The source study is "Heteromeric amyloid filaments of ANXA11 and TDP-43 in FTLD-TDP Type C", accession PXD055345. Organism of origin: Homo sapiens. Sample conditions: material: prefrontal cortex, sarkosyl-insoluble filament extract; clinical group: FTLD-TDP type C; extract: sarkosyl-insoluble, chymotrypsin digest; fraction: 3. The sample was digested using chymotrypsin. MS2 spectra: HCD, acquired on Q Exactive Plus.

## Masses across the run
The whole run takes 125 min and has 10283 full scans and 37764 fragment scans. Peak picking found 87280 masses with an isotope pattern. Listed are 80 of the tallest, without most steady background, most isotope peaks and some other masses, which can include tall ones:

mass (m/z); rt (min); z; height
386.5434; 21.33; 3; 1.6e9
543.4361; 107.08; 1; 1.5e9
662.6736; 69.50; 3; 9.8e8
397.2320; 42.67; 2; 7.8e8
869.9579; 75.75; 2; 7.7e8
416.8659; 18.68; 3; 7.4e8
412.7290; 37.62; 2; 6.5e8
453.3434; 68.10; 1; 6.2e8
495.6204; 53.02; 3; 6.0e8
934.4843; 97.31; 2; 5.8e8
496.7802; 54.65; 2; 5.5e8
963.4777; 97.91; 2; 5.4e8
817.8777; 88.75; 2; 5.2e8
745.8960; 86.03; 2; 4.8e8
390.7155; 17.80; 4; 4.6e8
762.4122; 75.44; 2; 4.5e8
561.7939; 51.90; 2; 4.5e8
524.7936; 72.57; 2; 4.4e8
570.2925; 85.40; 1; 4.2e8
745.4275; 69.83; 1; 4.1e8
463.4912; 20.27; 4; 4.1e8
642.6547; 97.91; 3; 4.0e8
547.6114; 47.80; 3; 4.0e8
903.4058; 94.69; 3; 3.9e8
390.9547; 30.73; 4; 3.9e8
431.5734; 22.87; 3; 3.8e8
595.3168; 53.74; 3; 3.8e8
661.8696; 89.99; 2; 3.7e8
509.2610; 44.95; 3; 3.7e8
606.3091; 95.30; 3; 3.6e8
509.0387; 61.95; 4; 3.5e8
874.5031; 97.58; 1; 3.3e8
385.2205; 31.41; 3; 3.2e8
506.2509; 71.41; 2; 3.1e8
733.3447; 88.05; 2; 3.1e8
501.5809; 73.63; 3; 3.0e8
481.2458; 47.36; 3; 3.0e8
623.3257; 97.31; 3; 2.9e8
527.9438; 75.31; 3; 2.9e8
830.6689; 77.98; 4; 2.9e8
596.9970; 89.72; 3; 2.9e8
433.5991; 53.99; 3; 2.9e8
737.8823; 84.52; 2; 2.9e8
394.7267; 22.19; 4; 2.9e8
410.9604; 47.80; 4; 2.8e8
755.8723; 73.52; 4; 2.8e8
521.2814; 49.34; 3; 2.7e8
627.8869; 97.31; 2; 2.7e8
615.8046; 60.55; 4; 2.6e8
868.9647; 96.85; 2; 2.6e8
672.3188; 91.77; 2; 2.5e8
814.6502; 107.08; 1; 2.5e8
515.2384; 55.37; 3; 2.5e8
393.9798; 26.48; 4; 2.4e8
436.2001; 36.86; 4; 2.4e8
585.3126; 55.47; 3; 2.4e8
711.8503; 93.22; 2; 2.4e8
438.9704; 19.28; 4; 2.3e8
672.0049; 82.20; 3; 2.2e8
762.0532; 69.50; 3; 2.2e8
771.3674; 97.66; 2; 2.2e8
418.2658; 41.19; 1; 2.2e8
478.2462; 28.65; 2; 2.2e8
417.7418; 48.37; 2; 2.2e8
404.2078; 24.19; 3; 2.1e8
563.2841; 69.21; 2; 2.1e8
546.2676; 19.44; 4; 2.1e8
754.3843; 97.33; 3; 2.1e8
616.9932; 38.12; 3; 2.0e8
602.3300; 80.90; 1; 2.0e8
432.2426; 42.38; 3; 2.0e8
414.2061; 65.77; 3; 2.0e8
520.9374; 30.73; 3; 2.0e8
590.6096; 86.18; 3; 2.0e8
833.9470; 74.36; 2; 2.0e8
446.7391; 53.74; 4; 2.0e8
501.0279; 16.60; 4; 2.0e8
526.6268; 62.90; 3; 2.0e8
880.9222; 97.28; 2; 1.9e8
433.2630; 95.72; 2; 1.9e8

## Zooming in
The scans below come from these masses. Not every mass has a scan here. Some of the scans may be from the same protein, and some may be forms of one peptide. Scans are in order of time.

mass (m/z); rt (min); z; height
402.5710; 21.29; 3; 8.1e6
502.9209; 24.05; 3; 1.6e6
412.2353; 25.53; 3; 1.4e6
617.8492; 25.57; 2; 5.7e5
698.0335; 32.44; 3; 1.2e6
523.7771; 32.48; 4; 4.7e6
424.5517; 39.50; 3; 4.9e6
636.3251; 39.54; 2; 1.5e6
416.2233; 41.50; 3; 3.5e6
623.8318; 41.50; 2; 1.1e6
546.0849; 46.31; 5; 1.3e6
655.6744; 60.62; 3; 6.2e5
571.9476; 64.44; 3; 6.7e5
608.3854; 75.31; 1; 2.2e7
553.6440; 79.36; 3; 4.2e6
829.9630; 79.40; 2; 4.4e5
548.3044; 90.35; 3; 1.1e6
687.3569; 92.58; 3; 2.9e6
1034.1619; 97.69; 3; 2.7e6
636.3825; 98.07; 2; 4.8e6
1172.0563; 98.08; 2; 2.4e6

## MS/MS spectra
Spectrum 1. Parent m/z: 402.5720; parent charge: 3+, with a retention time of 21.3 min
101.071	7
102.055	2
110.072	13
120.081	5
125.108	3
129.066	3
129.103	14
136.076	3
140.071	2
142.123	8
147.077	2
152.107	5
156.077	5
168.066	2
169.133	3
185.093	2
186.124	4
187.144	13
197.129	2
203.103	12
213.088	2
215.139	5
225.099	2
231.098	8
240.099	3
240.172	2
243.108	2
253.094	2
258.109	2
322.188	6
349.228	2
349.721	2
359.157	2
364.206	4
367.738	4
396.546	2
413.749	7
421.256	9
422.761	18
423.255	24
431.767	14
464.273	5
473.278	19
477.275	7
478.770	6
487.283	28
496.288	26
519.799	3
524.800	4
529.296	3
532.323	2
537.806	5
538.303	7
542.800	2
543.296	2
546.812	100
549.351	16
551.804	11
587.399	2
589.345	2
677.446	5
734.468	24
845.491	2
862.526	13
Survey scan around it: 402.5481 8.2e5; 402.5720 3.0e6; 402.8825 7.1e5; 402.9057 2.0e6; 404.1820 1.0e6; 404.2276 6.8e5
Fragment ions:
322.188: y2
421.256: y3
549.351: y4
677.446: y5
734.468: y6
367.738: y6²⁺
862.526: y7
431.767: y7²⁺
496.288: y8²⁺
546.812: y9²⁺
215.139: b2
532.323: y4-NH3
423.255: y7-NH3²⁺
487.283: y8-H2O²⁺
537.806: y9-H2O²⁺
538.303: y9-NH3²⁺
197.129: b2-H2O
187.144: a2
186.124: GK internal
203.103: TE-CO internal
213.088: TE-H2O internal
231.098: TE internal
240.099: EQ-H2O internal
258.109: EQ internal
359.157: TEQ internal
101.071: imm. Q
102.055: imm. E
120.081: imm. F
Ranked matches:
  LTEQGKKVRF (prob. 0.99)
Source protein: NAD(P) transhydrogenase, mitochondrial (NNT, Q13423)

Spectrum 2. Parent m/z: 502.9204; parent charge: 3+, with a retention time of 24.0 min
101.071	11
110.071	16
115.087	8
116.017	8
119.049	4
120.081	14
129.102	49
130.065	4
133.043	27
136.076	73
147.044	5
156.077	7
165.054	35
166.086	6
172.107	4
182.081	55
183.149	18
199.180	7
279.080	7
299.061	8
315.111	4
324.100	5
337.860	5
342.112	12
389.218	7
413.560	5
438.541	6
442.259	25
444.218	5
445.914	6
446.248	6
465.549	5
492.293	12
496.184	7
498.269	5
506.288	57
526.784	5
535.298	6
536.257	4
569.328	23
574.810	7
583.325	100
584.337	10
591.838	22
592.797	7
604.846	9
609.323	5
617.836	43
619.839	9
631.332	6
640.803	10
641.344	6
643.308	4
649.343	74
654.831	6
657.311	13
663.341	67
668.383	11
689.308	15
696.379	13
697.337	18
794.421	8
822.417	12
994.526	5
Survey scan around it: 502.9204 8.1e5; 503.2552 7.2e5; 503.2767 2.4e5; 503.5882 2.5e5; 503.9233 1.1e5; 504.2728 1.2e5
Fragment ions:
182.081: y1
342.112: y2
496.184: y4
697.337: y11²⁺
442.259: b7²⁺
506.288: b8²⁺
583.325: b10²⁺
663.341: b11²⁺
324.100: y2-H2O
574.810: b10-NH3²⁺
654.831: b11-NH3²⁺
199.180: a2
315.111: PGC[+57.0215] internal
101.071: imm. Q
133.043: imm. C(cam)
136.076: imm. Y
Ranked matches:
  ILRESQRQPGC[+57.0215]Y (prob. 0.99)
Source protein: Beta-chimaerin (CHN2, P52757)

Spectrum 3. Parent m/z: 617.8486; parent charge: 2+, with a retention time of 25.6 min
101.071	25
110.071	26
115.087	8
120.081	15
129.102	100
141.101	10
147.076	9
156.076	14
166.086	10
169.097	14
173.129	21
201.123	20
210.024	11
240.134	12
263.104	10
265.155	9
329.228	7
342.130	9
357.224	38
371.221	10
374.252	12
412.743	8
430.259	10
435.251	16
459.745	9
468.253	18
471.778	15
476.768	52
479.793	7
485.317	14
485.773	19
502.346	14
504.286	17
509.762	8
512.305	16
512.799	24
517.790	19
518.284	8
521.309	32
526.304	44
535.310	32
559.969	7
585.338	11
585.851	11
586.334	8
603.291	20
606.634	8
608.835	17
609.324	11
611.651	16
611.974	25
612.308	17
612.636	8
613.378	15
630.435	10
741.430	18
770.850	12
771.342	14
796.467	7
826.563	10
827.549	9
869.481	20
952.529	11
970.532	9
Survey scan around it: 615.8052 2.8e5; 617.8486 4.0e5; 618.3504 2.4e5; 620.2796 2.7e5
Fragment ions:
166.086: y1
265.155: y2
357.224: b3
485.317: b4
613.378: b5
741.430: b6
371.221: b6²⁺
869.481: b7
435.251: b7²⁺
970.532: b8
485.773: b8²⁺
535.310: b9²⁺
952.529: b8-H2O
476.768: b8-H2O²⁺
526.304: b9-H2O²⁺
329.228: a3
608.835: precursor-H2O²⁺
609.324: precursor-NH3²⁺
101.071: imm. Q
120.081: imm. F
Ranked matches:
  RTVKQQQTVF (prob. 0.99)
Source protein: Pre-mRNA-splicing factor ATP-dependent RNA helicase DHX16 (DHX16, O60231)

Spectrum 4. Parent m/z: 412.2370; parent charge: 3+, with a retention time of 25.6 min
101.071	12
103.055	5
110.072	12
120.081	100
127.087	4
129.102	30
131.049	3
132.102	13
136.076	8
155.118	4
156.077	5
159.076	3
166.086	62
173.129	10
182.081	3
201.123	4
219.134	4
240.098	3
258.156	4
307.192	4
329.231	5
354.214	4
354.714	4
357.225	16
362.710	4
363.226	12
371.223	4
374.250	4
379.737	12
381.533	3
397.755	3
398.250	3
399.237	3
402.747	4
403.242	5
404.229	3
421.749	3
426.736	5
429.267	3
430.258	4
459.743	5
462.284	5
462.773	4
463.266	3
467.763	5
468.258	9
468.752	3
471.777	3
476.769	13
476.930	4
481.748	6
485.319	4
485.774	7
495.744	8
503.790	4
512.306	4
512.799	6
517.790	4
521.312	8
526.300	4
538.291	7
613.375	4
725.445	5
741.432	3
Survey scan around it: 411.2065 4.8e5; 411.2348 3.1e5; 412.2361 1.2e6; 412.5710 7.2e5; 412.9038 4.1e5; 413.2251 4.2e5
The same neutral mass as scan 3, in a different charge state and at about the same time. Recurring here: that scan's b3, b4, b5, b6, b6²⁺, b8²⁺ and y1.
Fragment ions:
166.086: y1
258.156: b2
357.225: b3
485.319: b4
613.375: b5
307.192: b5²⁺
741.432: b6
371.223: b6²⁺
485.774: b8²⁺
362.710: b6-NH3²⁺
426.736: b7-NH3²⁺
476.769: b8-H2O²⁺
526.300: b9-H2O²⁺
329.231: a3
173.129: TV-CO internal
201.123: TV internal
101.071: imm. Q
120.081: imm. F
Ranked matches:
  RTVKQQQTVF (prob. 0.99)
Source protein: Pre-mRNA-splicing factor ATP-dependent RNA helicase DHX16 (DHX16, O60231)

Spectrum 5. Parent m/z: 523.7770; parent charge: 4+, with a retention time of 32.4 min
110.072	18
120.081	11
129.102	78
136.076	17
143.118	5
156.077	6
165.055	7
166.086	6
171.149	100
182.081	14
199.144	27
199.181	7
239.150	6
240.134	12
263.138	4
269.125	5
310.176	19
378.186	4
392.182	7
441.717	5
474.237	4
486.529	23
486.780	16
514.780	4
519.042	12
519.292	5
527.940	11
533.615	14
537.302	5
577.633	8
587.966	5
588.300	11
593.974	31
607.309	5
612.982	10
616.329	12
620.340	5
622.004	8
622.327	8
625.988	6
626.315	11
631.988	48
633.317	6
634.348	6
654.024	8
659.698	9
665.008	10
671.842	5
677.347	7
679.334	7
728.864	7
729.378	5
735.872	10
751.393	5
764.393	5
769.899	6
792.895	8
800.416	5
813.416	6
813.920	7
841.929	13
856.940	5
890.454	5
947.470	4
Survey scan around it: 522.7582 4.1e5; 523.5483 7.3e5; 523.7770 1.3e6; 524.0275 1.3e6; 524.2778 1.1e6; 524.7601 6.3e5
Fragment ions:
182.081: y1
310.176: y2
537.302: y4
677.347: y11²⁺
769.899: y13²⁺
813.416: y14²⁺
841.929: y15²⁺
890.454: y16²⁺
593.974: y16³⁺
612.982: y17³⁺
947.470: y18²⁺
631.988: y18³⁺
665.008: y19³⁺
199.144: b2
519.292: y4-H2O
171.149: a2
269.125: GGPG internal
136.076: imm. Y
813.920: y14²⁺ 13C
Ranked matches:
  VVGGPGSGKGTQC[+57.0215]EKIVQKY (prob. 0.99)
Source protein: Adenylate kinase isoenzyme 1 (AK1, P00568)

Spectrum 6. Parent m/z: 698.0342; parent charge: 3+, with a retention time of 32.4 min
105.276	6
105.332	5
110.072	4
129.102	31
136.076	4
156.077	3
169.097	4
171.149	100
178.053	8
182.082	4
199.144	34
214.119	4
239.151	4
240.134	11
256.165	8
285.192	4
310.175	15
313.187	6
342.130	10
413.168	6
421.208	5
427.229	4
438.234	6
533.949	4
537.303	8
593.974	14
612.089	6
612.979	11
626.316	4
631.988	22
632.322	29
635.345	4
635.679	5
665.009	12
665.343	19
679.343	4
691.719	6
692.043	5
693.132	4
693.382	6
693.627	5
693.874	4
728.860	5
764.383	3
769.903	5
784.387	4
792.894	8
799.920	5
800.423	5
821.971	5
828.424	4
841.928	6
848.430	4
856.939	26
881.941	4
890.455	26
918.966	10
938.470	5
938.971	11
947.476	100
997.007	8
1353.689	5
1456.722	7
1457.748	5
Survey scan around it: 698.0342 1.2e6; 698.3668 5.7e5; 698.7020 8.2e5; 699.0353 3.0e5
The same neutral mass as scan 5, in a different charge state and at about the same time. The peaks in common include scan 5's y4, y13²⁺, y15²⁺, y16²⁺, y17³⁺, y18²⁺, y18³⁺ and y19³⁺.
Fragment ions:
182.082: y1
310.175: y2
438.234: y3
537.303: y4
1353.689: y11
769.903: y13²⁺
841.928: y15²⁺
890.455: y16²⁺
918.966: y17²⁺
612.979: y17³⁺
947.476: y18²⁺
631.988: y18³⁺
997.007: y19²⁺
665.009: y19³⁺
199.144: b2
256.165: b3
313.187: b4
421.208: y3-NH3
881.941: y16-NH3²⁺
938.470: y18-H2O²⁺
938.971: y18-NH3²⁺
171.149: a2
285.192: a4
214.119: VGG internal
427.229: PGSGK internal
136.076: imm. Y
632.322: y18³⁺ 13C
665.343: y19³⁺ 13C
Ranked matches:
  VVGGPGSGKGTQC[+57.0215]EKIVQKY (prob. 0.99)
Source protein: Adenylate kinase isoenzyme 1 (AK1, P00568)

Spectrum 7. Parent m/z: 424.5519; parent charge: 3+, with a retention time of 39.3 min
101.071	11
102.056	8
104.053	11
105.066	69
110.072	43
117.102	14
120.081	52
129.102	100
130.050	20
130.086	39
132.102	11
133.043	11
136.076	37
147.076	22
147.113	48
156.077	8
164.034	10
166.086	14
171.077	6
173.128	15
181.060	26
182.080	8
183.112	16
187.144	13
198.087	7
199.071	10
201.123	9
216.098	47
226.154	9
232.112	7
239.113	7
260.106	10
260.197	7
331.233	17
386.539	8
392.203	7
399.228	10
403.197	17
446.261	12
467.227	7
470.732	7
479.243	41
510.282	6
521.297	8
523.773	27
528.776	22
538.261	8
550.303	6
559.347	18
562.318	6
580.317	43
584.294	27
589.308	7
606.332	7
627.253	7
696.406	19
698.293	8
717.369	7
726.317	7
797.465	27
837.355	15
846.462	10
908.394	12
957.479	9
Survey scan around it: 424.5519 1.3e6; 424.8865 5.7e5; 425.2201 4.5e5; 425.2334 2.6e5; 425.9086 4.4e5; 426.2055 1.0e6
Fragment ions:
147.113: y1
260.197: y2
331.233: y3
446.261: y4
559.347: y5
696.406: y6
399.228: y7²⁺
957.479: y8
479.243: y8²⁺
528.776: y9²⁺
216.098: b2
129.102: y1-H2O
130.086: y1-NH3
470.732: y8-NH3²⁺
584.294: y10-NH3²⁺
198.087: b2-H2O
199.071: b2-NH3
467.227: THLD internal
101.071: imm. Q
110.072: imm. H
133.043: imm. C(cam)
Ranked matches:
  SQVC[+57.0215]THLDALK (prob. 0.99)
Source protein: Adenylate kinase isoenzyme 1 (AK1, P00568)

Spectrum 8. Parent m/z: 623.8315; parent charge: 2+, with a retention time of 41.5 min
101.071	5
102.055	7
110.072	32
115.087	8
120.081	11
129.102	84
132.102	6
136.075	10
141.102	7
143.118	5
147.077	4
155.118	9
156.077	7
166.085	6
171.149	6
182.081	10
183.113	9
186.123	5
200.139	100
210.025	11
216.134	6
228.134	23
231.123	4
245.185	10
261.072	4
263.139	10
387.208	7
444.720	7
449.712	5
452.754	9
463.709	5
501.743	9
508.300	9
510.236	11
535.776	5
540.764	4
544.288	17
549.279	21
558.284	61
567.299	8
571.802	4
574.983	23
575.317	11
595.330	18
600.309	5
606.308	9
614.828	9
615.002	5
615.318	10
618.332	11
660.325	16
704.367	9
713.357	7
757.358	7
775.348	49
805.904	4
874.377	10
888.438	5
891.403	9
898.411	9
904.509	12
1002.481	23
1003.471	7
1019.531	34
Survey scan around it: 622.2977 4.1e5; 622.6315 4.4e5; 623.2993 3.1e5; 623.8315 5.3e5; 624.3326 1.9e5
Fragment ions:
132.102: y1
245.185: y2
904.509: y7
452.754: y7²⁺
1019.531: y8
228.134: b2
600.309: b5
874.377: b7
1002.481: b8
501.743: b8²⁺
558.284: b9²⁺
549.279: b9-H2O²⁺
200.139: a2
614.828: precursor-H2O²⁺
615.318: precursor-NH3²⁺
Ranked matches:
  NIDTRNC[+57.0215]KIL (prob. 0.99)
Source protein: Actin-related protein 2 (ACTR2, P61160)

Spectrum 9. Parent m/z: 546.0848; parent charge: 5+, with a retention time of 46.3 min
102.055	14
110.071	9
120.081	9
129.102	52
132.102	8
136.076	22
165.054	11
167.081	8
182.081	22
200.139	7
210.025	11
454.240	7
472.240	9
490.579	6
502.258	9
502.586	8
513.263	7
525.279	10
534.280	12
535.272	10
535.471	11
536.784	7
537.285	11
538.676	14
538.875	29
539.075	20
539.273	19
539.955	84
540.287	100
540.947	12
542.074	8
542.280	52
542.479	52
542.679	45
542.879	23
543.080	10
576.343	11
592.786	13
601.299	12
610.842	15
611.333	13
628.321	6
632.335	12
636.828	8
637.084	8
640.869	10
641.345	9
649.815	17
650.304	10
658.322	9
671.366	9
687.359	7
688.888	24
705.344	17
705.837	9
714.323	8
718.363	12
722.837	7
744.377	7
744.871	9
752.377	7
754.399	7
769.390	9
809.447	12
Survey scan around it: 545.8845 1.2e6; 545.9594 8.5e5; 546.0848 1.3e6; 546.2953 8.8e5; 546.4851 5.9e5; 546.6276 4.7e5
Fragment ions:
182.081: y1
809.447: y6
576.343: y9²⁺
640.869: y10²⁺
718.363: y18³⁺
601.299: b11²⁺
658.322: b12²⁺
722.837: b13²⁺
454.240: b4-NH3
641.345: b6-H2O
535.272: b10-NH3²⁺
592.786: b11-NH3²⁺
649.815: b12-NH3²⁺
714.323: b13-NH3²⁺
542.074: precursor-H2O⁵⁺
542.280: precursor-NH3⁵⁺
102.055: imm. E
136.076: imm. Y
542.479: precursor-NH3⁵⁺ 13C
542.679: precursor-NH3⁵⁺ 13C2
542.879: precursor-NH3⁵⁺ 13C3
Ranked matches:
  KRGETSGRVDDNEETIKKRLETY picked at isotope +2 (prob. 0.90)
Source protein: Adenylate kinase isoenzyme 1 (AK1, P00568)

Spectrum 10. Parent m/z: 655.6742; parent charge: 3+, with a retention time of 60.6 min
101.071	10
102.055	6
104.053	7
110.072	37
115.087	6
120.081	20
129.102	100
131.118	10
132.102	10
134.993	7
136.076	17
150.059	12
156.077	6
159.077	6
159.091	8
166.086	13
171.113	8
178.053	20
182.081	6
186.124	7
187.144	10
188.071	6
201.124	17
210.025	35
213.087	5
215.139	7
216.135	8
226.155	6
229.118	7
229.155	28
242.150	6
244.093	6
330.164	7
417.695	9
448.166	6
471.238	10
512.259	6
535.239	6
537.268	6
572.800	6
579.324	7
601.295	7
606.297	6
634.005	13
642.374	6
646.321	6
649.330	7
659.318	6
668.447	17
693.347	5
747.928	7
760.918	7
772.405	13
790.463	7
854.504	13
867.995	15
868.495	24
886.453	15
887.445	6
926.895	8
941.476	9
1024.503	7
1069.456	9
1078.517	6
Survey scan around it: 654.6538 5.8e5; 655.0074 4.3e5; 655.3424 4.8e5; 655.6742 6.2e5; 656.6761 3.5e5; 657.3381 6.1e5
Fragment ions:
132.102: y1
1078.517: y10
226.155: b2
659.318: b6
330.164: b6²⁺
772.405: b7
649.330: precursor-NH3³⁺
104.053: imm. M
Ranked matches:
  KPNTAM[+15.9949]LLGDAKKTC[+57.0215]DAL picked at isotope +2 (prob. 0.80)
  something else (prob. 0.20)
Source protein: NAD(P) transhydrogenase, mitochondrial (NNT, Q13423), if the peptide is right

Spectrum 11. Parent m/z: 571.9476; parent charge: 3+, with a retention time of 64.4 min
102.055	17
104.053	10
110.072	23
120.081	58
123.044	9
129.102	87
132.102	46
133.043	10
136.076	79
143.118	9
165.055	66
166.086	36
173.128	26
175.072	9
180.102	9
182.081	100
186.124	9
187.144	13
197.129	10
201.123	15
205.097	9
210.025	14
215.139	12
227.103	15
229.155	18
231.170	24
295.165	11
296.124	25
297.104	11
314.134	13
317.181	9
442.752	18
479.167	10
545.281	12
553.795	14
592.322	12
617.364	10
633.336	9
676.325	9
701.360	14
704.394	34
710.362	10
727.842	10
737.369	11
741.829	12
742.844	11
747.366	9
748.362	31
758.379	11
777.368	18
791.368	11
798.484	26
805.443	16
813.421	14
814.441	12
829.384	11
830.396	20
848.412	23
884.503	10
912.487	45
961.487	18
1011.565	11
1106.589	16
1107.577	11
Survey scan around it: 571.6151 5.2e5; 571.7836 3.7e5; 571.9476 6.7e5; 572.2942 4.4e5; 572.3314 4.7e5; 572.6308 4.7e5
Fragment ions:
132.102: y1
231.170: y2
617.364: y5
704.394: y6
805.443: y7
201.123: b2
633.336: b5
748.362: b6
741.829: b12²⁺
791.368: b13²⁺
173.128: a2
102.055: imm. E
120.081: imm. F
133.043: imm. C(cam)
Ranked matches:
  SIRFEDC[+57.0215]TSERTVL picked at isotope +1 (prob. 0.99)
Source protein: Pre-mRNA-splicing factor ATP-dependent RNA helicase DHX16 (DHX16, O60231)

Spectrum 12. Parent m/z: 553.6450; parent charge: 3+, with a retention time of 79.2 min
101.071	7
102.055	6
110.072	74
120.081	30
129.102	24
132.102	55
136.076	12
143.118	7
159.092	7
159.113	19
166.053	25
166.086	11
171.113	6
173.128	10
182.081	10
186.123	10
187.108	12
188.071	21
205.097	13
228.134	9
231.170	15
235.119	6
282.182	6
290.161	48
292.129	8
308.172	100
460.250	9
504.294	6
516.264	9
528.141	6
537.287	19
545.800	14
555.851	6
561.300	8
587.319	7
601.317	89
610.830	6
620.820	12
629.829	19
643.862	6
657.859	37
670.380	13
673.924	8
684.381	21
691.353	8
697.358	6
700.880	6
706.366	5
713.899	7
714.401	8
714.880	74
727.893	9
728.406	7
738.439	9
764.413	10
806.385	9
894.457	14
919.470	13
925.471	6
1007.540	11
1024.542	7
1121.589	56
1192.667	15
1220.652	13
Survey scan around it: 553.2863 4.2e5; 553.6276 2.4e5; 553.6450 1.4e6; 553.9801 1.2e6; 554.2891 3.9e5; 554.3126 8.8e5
Fragment ions:
132.102: y1
231.170: y2
171.113: b2
308.172: b3
504.294: b5
460.250: b9²⁺
537.287: b11²⁺
601.317: b12²⁺
657.859: b13²⁺
714.880: b14²⁺
764.413: b15²⁺
290.161: b3-H2O
706.366: b14-NH3²⁺
143.118: a2
228.134: LN internal
235.119: HP internal
101.071: imm. Q
110.072: imm. H
Ranked matches:
  GIHPVAGRMPGQLNVL (prob. 0.99)
Source protein: NAD(P) transhydrogenase, mitochondrial (NNT, Q13423)

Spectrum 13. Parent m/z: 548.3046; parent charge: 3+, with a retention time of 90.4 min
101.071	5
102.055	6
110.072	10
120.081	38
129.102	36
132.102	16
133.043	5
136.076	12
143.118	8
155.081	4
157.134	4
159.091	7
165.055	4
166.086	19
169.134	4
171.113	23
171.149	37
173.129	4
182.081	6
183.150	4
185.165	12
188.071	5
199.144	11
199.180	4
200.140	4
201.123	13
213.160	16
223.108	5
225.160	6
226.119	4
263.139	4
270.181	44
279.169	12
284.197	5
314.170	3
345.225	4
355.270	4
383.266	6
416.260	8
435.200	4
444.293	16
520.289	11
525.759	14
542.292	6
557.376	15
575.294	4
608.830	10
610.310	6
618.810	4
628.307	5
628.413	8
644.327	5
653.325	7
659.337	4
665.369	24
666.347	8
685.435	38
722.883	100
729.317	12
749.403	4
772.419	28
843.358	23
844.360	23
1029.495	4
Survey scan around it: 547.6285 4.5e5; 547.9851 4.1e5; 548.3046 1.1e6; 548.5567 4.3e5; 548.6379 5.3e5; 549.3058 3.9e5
Fragment ions:
132.102: y1
345.225: y3
416.260: y4
608.830: y10²⁺
665.369: y11²⁺
722.883: y12²⁺
772.419: y13²⁺
199.144: b2
314.170: b3
171.113: y2-H2O
171.149: a2
102.055: imm. E
133.043: imm. C(cam)
Ranked matches:
  VVDIC[+57.0215]IREIEARGL (prob. 0.98)
Source protein: Beta-chimaerin (CHN2, P52757)

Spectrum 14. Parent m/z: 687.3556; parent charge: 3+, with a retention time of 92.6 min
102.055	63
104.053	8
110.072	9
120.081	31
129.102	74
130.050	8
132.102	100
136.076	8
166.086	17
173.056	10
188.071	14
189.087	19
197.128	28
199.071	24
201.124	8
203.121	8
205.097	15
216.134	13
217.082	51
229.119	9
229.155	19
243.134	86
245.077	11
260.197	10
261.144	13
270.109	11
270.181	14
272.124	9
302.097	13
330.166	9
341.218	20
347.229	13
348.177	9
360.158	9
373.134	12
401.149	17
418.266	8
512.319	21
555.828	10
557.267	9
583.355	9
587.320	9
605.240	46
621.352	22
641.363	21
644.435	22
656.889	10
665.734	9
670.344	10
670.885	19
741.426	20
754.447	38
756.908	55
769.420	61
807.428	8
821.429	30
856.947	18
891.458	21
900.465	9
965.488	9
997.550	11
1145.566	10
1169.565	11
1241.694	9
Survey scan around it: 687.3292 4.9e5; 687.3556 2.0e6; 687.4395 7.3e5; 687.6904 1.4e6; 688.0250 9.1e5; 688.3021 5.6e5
Fragment ions:
132.102: y1
261.144: y2
348.177: y3
512.319: b5
641.363: b6
754.447: b7
555.828: b10²⁺
1241.694: b11
621.352: b11²⁺
670.885: b12²⁺
756.908: b14²⁺
821.429: b15²⁺
856.947: b16²⁺
900.465: b17²⁺
243.134: y2-H2O
330.166: y3-H2O
891.458: b17-H2O²⁺
272.124: VGD internal
302.097: GDE internal
360.158: DLM internal
373.134: GDEA internal
102.055: imm. E
104.053: imm. M
Ranked matches:
  KVGNIEIKDLMVGDEASEL (prob. 0.99)
Source protein: Actin-related protein 2 (ACTR2, P61160)

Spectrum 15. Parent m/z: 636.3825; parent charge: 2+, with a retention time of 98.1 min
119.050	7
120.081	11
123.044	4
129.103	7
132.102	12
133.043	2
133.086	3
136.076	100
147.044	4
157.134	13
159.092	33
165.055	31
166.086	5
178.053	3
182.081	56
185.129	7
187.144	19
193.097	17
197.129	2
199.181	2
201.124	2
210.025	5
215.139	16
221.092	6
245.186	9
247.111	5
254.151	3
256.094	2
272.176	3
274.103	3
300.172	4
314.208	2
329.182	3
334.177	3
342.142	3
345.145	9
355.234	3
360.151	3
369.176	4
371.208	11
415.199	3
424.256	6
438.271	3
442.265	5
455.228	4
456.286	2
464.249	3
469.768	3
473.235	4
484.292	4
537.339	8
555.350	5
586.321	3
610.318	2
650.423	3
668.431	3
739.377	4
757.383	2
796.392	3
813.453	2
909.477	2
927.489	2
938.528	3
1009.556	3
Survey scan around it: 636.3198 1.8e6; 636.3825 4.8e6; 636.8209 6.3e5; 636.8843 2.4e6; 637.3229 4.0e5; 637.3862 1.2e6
Fragment ions:
132.102: y1
245.186: y2
215.139: b2
314.208: b3
442.265: b5
555.350: b6
668.431: b7
355.234: y4-H2O
586.321: y7-H2O
197.129: b2-H2O
424.256: b5-H2O
537.339: b6-H2O
650.423: b7-H2O
938.528: b11-H2O
187.144: a2
Ranked matches:
  TIVGALIGSSGAIL (prob. 0.99)
Source protein: NAD(P) transhydrogenase, mitochondrial (NNT, Q13423)

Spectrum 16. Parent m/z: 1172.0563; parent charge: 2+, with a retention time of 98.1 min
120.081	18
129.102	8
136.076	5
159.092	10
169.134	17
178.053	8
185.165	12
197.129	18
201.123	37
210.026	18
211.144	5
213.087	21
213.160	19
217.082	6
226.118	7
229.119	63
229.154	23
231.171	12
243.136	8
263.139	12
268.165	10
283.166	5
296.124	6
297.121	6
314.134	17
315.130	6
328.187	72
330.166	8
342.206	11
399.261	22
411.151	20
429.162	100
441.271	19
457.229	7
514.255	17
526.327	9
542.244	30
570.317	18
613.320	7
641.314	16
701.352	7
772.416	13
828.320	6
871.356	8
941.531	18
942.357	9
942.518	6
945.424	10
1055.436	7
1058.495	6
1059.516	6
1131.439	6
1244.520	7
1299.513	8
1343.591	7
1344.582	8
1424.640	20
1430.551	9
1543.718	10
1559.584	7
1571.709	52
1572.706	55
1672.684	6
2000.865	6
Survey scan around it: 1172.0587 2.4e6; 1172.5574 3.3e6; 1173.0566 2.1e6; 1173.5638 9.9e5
Fragment ions:
231.171: y2
772.416: y7
229.119: b2
328.187: b3
441.271: b4
570.317: b5
701.352: b6
945.424: b8
1424.640: b12
1571.709: b13
213.160: y2-H2O
201.123: a2
1543.718: a13
296.124: PDT-H2O internal
314.134: PDT internal
330.166: TDL internal
342.206: VLE internal
429.162: PDTD internal
542.244: PDTDL internal
641.314: PDTDLV internal
120.081: imm. F
1572.706: b13 13C
Ranked matches:
  DIVLEMDEINHDFPDTDLVL (prob. 0.99)
Source protein: NAD(P) transhydrogenase, mitochondrial (NNT, Q13423)

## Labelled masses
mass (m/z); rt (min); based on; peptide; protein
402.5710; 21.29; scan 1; LTEQGKKVRF; NNT
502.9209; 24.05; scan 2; ILRESQRQPGC[+57.0215]Y; CHN2
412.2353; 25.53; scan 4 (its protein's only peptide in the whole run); RTVKQQQTVF; DHX16 (rests on one peptide)
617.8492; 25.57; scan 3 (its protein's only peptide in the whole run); RTVKQQQTVF; DHX16 (rests on one peptide)
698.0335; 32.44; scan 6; VVGGPGSGKGTQC[+57.0215]EKIVQKY; AK1
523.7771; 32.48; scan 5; VVGGPGSGKGTQC[+57.0215]EKIVQKY; AK1
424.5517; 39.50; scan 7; SQVC[+57.0215]THLDALK; AK1
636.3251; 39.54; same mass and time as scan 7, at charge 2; SQVC[+57.0215]THLDALK; AK1
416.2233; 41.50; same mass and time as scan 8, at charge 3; NIDTRNC[+57.0215]KIL; ACTR2
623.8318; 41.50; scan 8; NIDTRNC[+57.0215]KIL; ACTR2
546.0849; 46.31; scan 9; KRGETSGRVDDNEETIKKRLETY picked at isotope +2; AK1
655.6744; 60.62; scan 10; KPNTAM[+15.9949]LLGDAKKTC[+57.0215]DAL picked at isotope +2 (uncertain); NNT, if the peptide is right
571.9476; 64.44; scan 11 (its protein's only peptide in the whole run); SIRFEDC[+57.0215]TSERTVL picked at isotope +1; DHX16 (rests on one peptide)
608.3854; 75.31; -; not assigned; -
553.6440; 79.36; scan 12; GIHPVAGRMPGQLNVL; NNT
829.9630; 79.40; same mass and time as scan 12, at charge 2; GIHPVAGRMPGQLNVL; NNT
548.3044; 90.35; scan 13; VVDIC[+57.0215]IREIEARGL; CHN2
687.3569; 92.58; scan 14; KVGNIEIKDLMVGDEASEL; ACTR2
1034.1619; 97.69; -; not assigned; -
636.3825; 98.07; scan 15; TIVGALIGSSGAIL; NNT
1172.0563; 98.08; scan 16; DIVLEMDEINHDFPDTDLVL; NNT

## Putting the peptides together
- Scans 1, 12, 15 and 16: 4 peptides of NAD(P) transhydrogenase, mitochondrial (NNT, Q13423). These scans cover residues 859-872, 951-976 and 985-1004 of its 1086 residues. Scan 10 may belong here too.
- Scans 2 and 13: 2 peptides of Beta-chimaerin (CHN2, P52757). These scans cover residues 81-92 and 293-306 of its 468 residues.
- Scans 3, 4 and 11: 2 peptides of Pre-mRNA-splicing factor ATP-dependent RNA helicase DHX16 (DHX16, O60231). These scans cover residues 480-493 and 960-969 of its 1041 residues.
- Scans 5, 6, 7 and 9: 3 peptides of Adenylate kinase isoenzyme 1 (AK1, P00568). These scans cover residues 13-32, 131-153 and 184-194 of its 194 residues.
- Scans 8 and 14: 2 peptides of Actin-related protein 2 (ACTR2, P61160). These scans cover residues 46-64 and 99-108 of its 394 residues.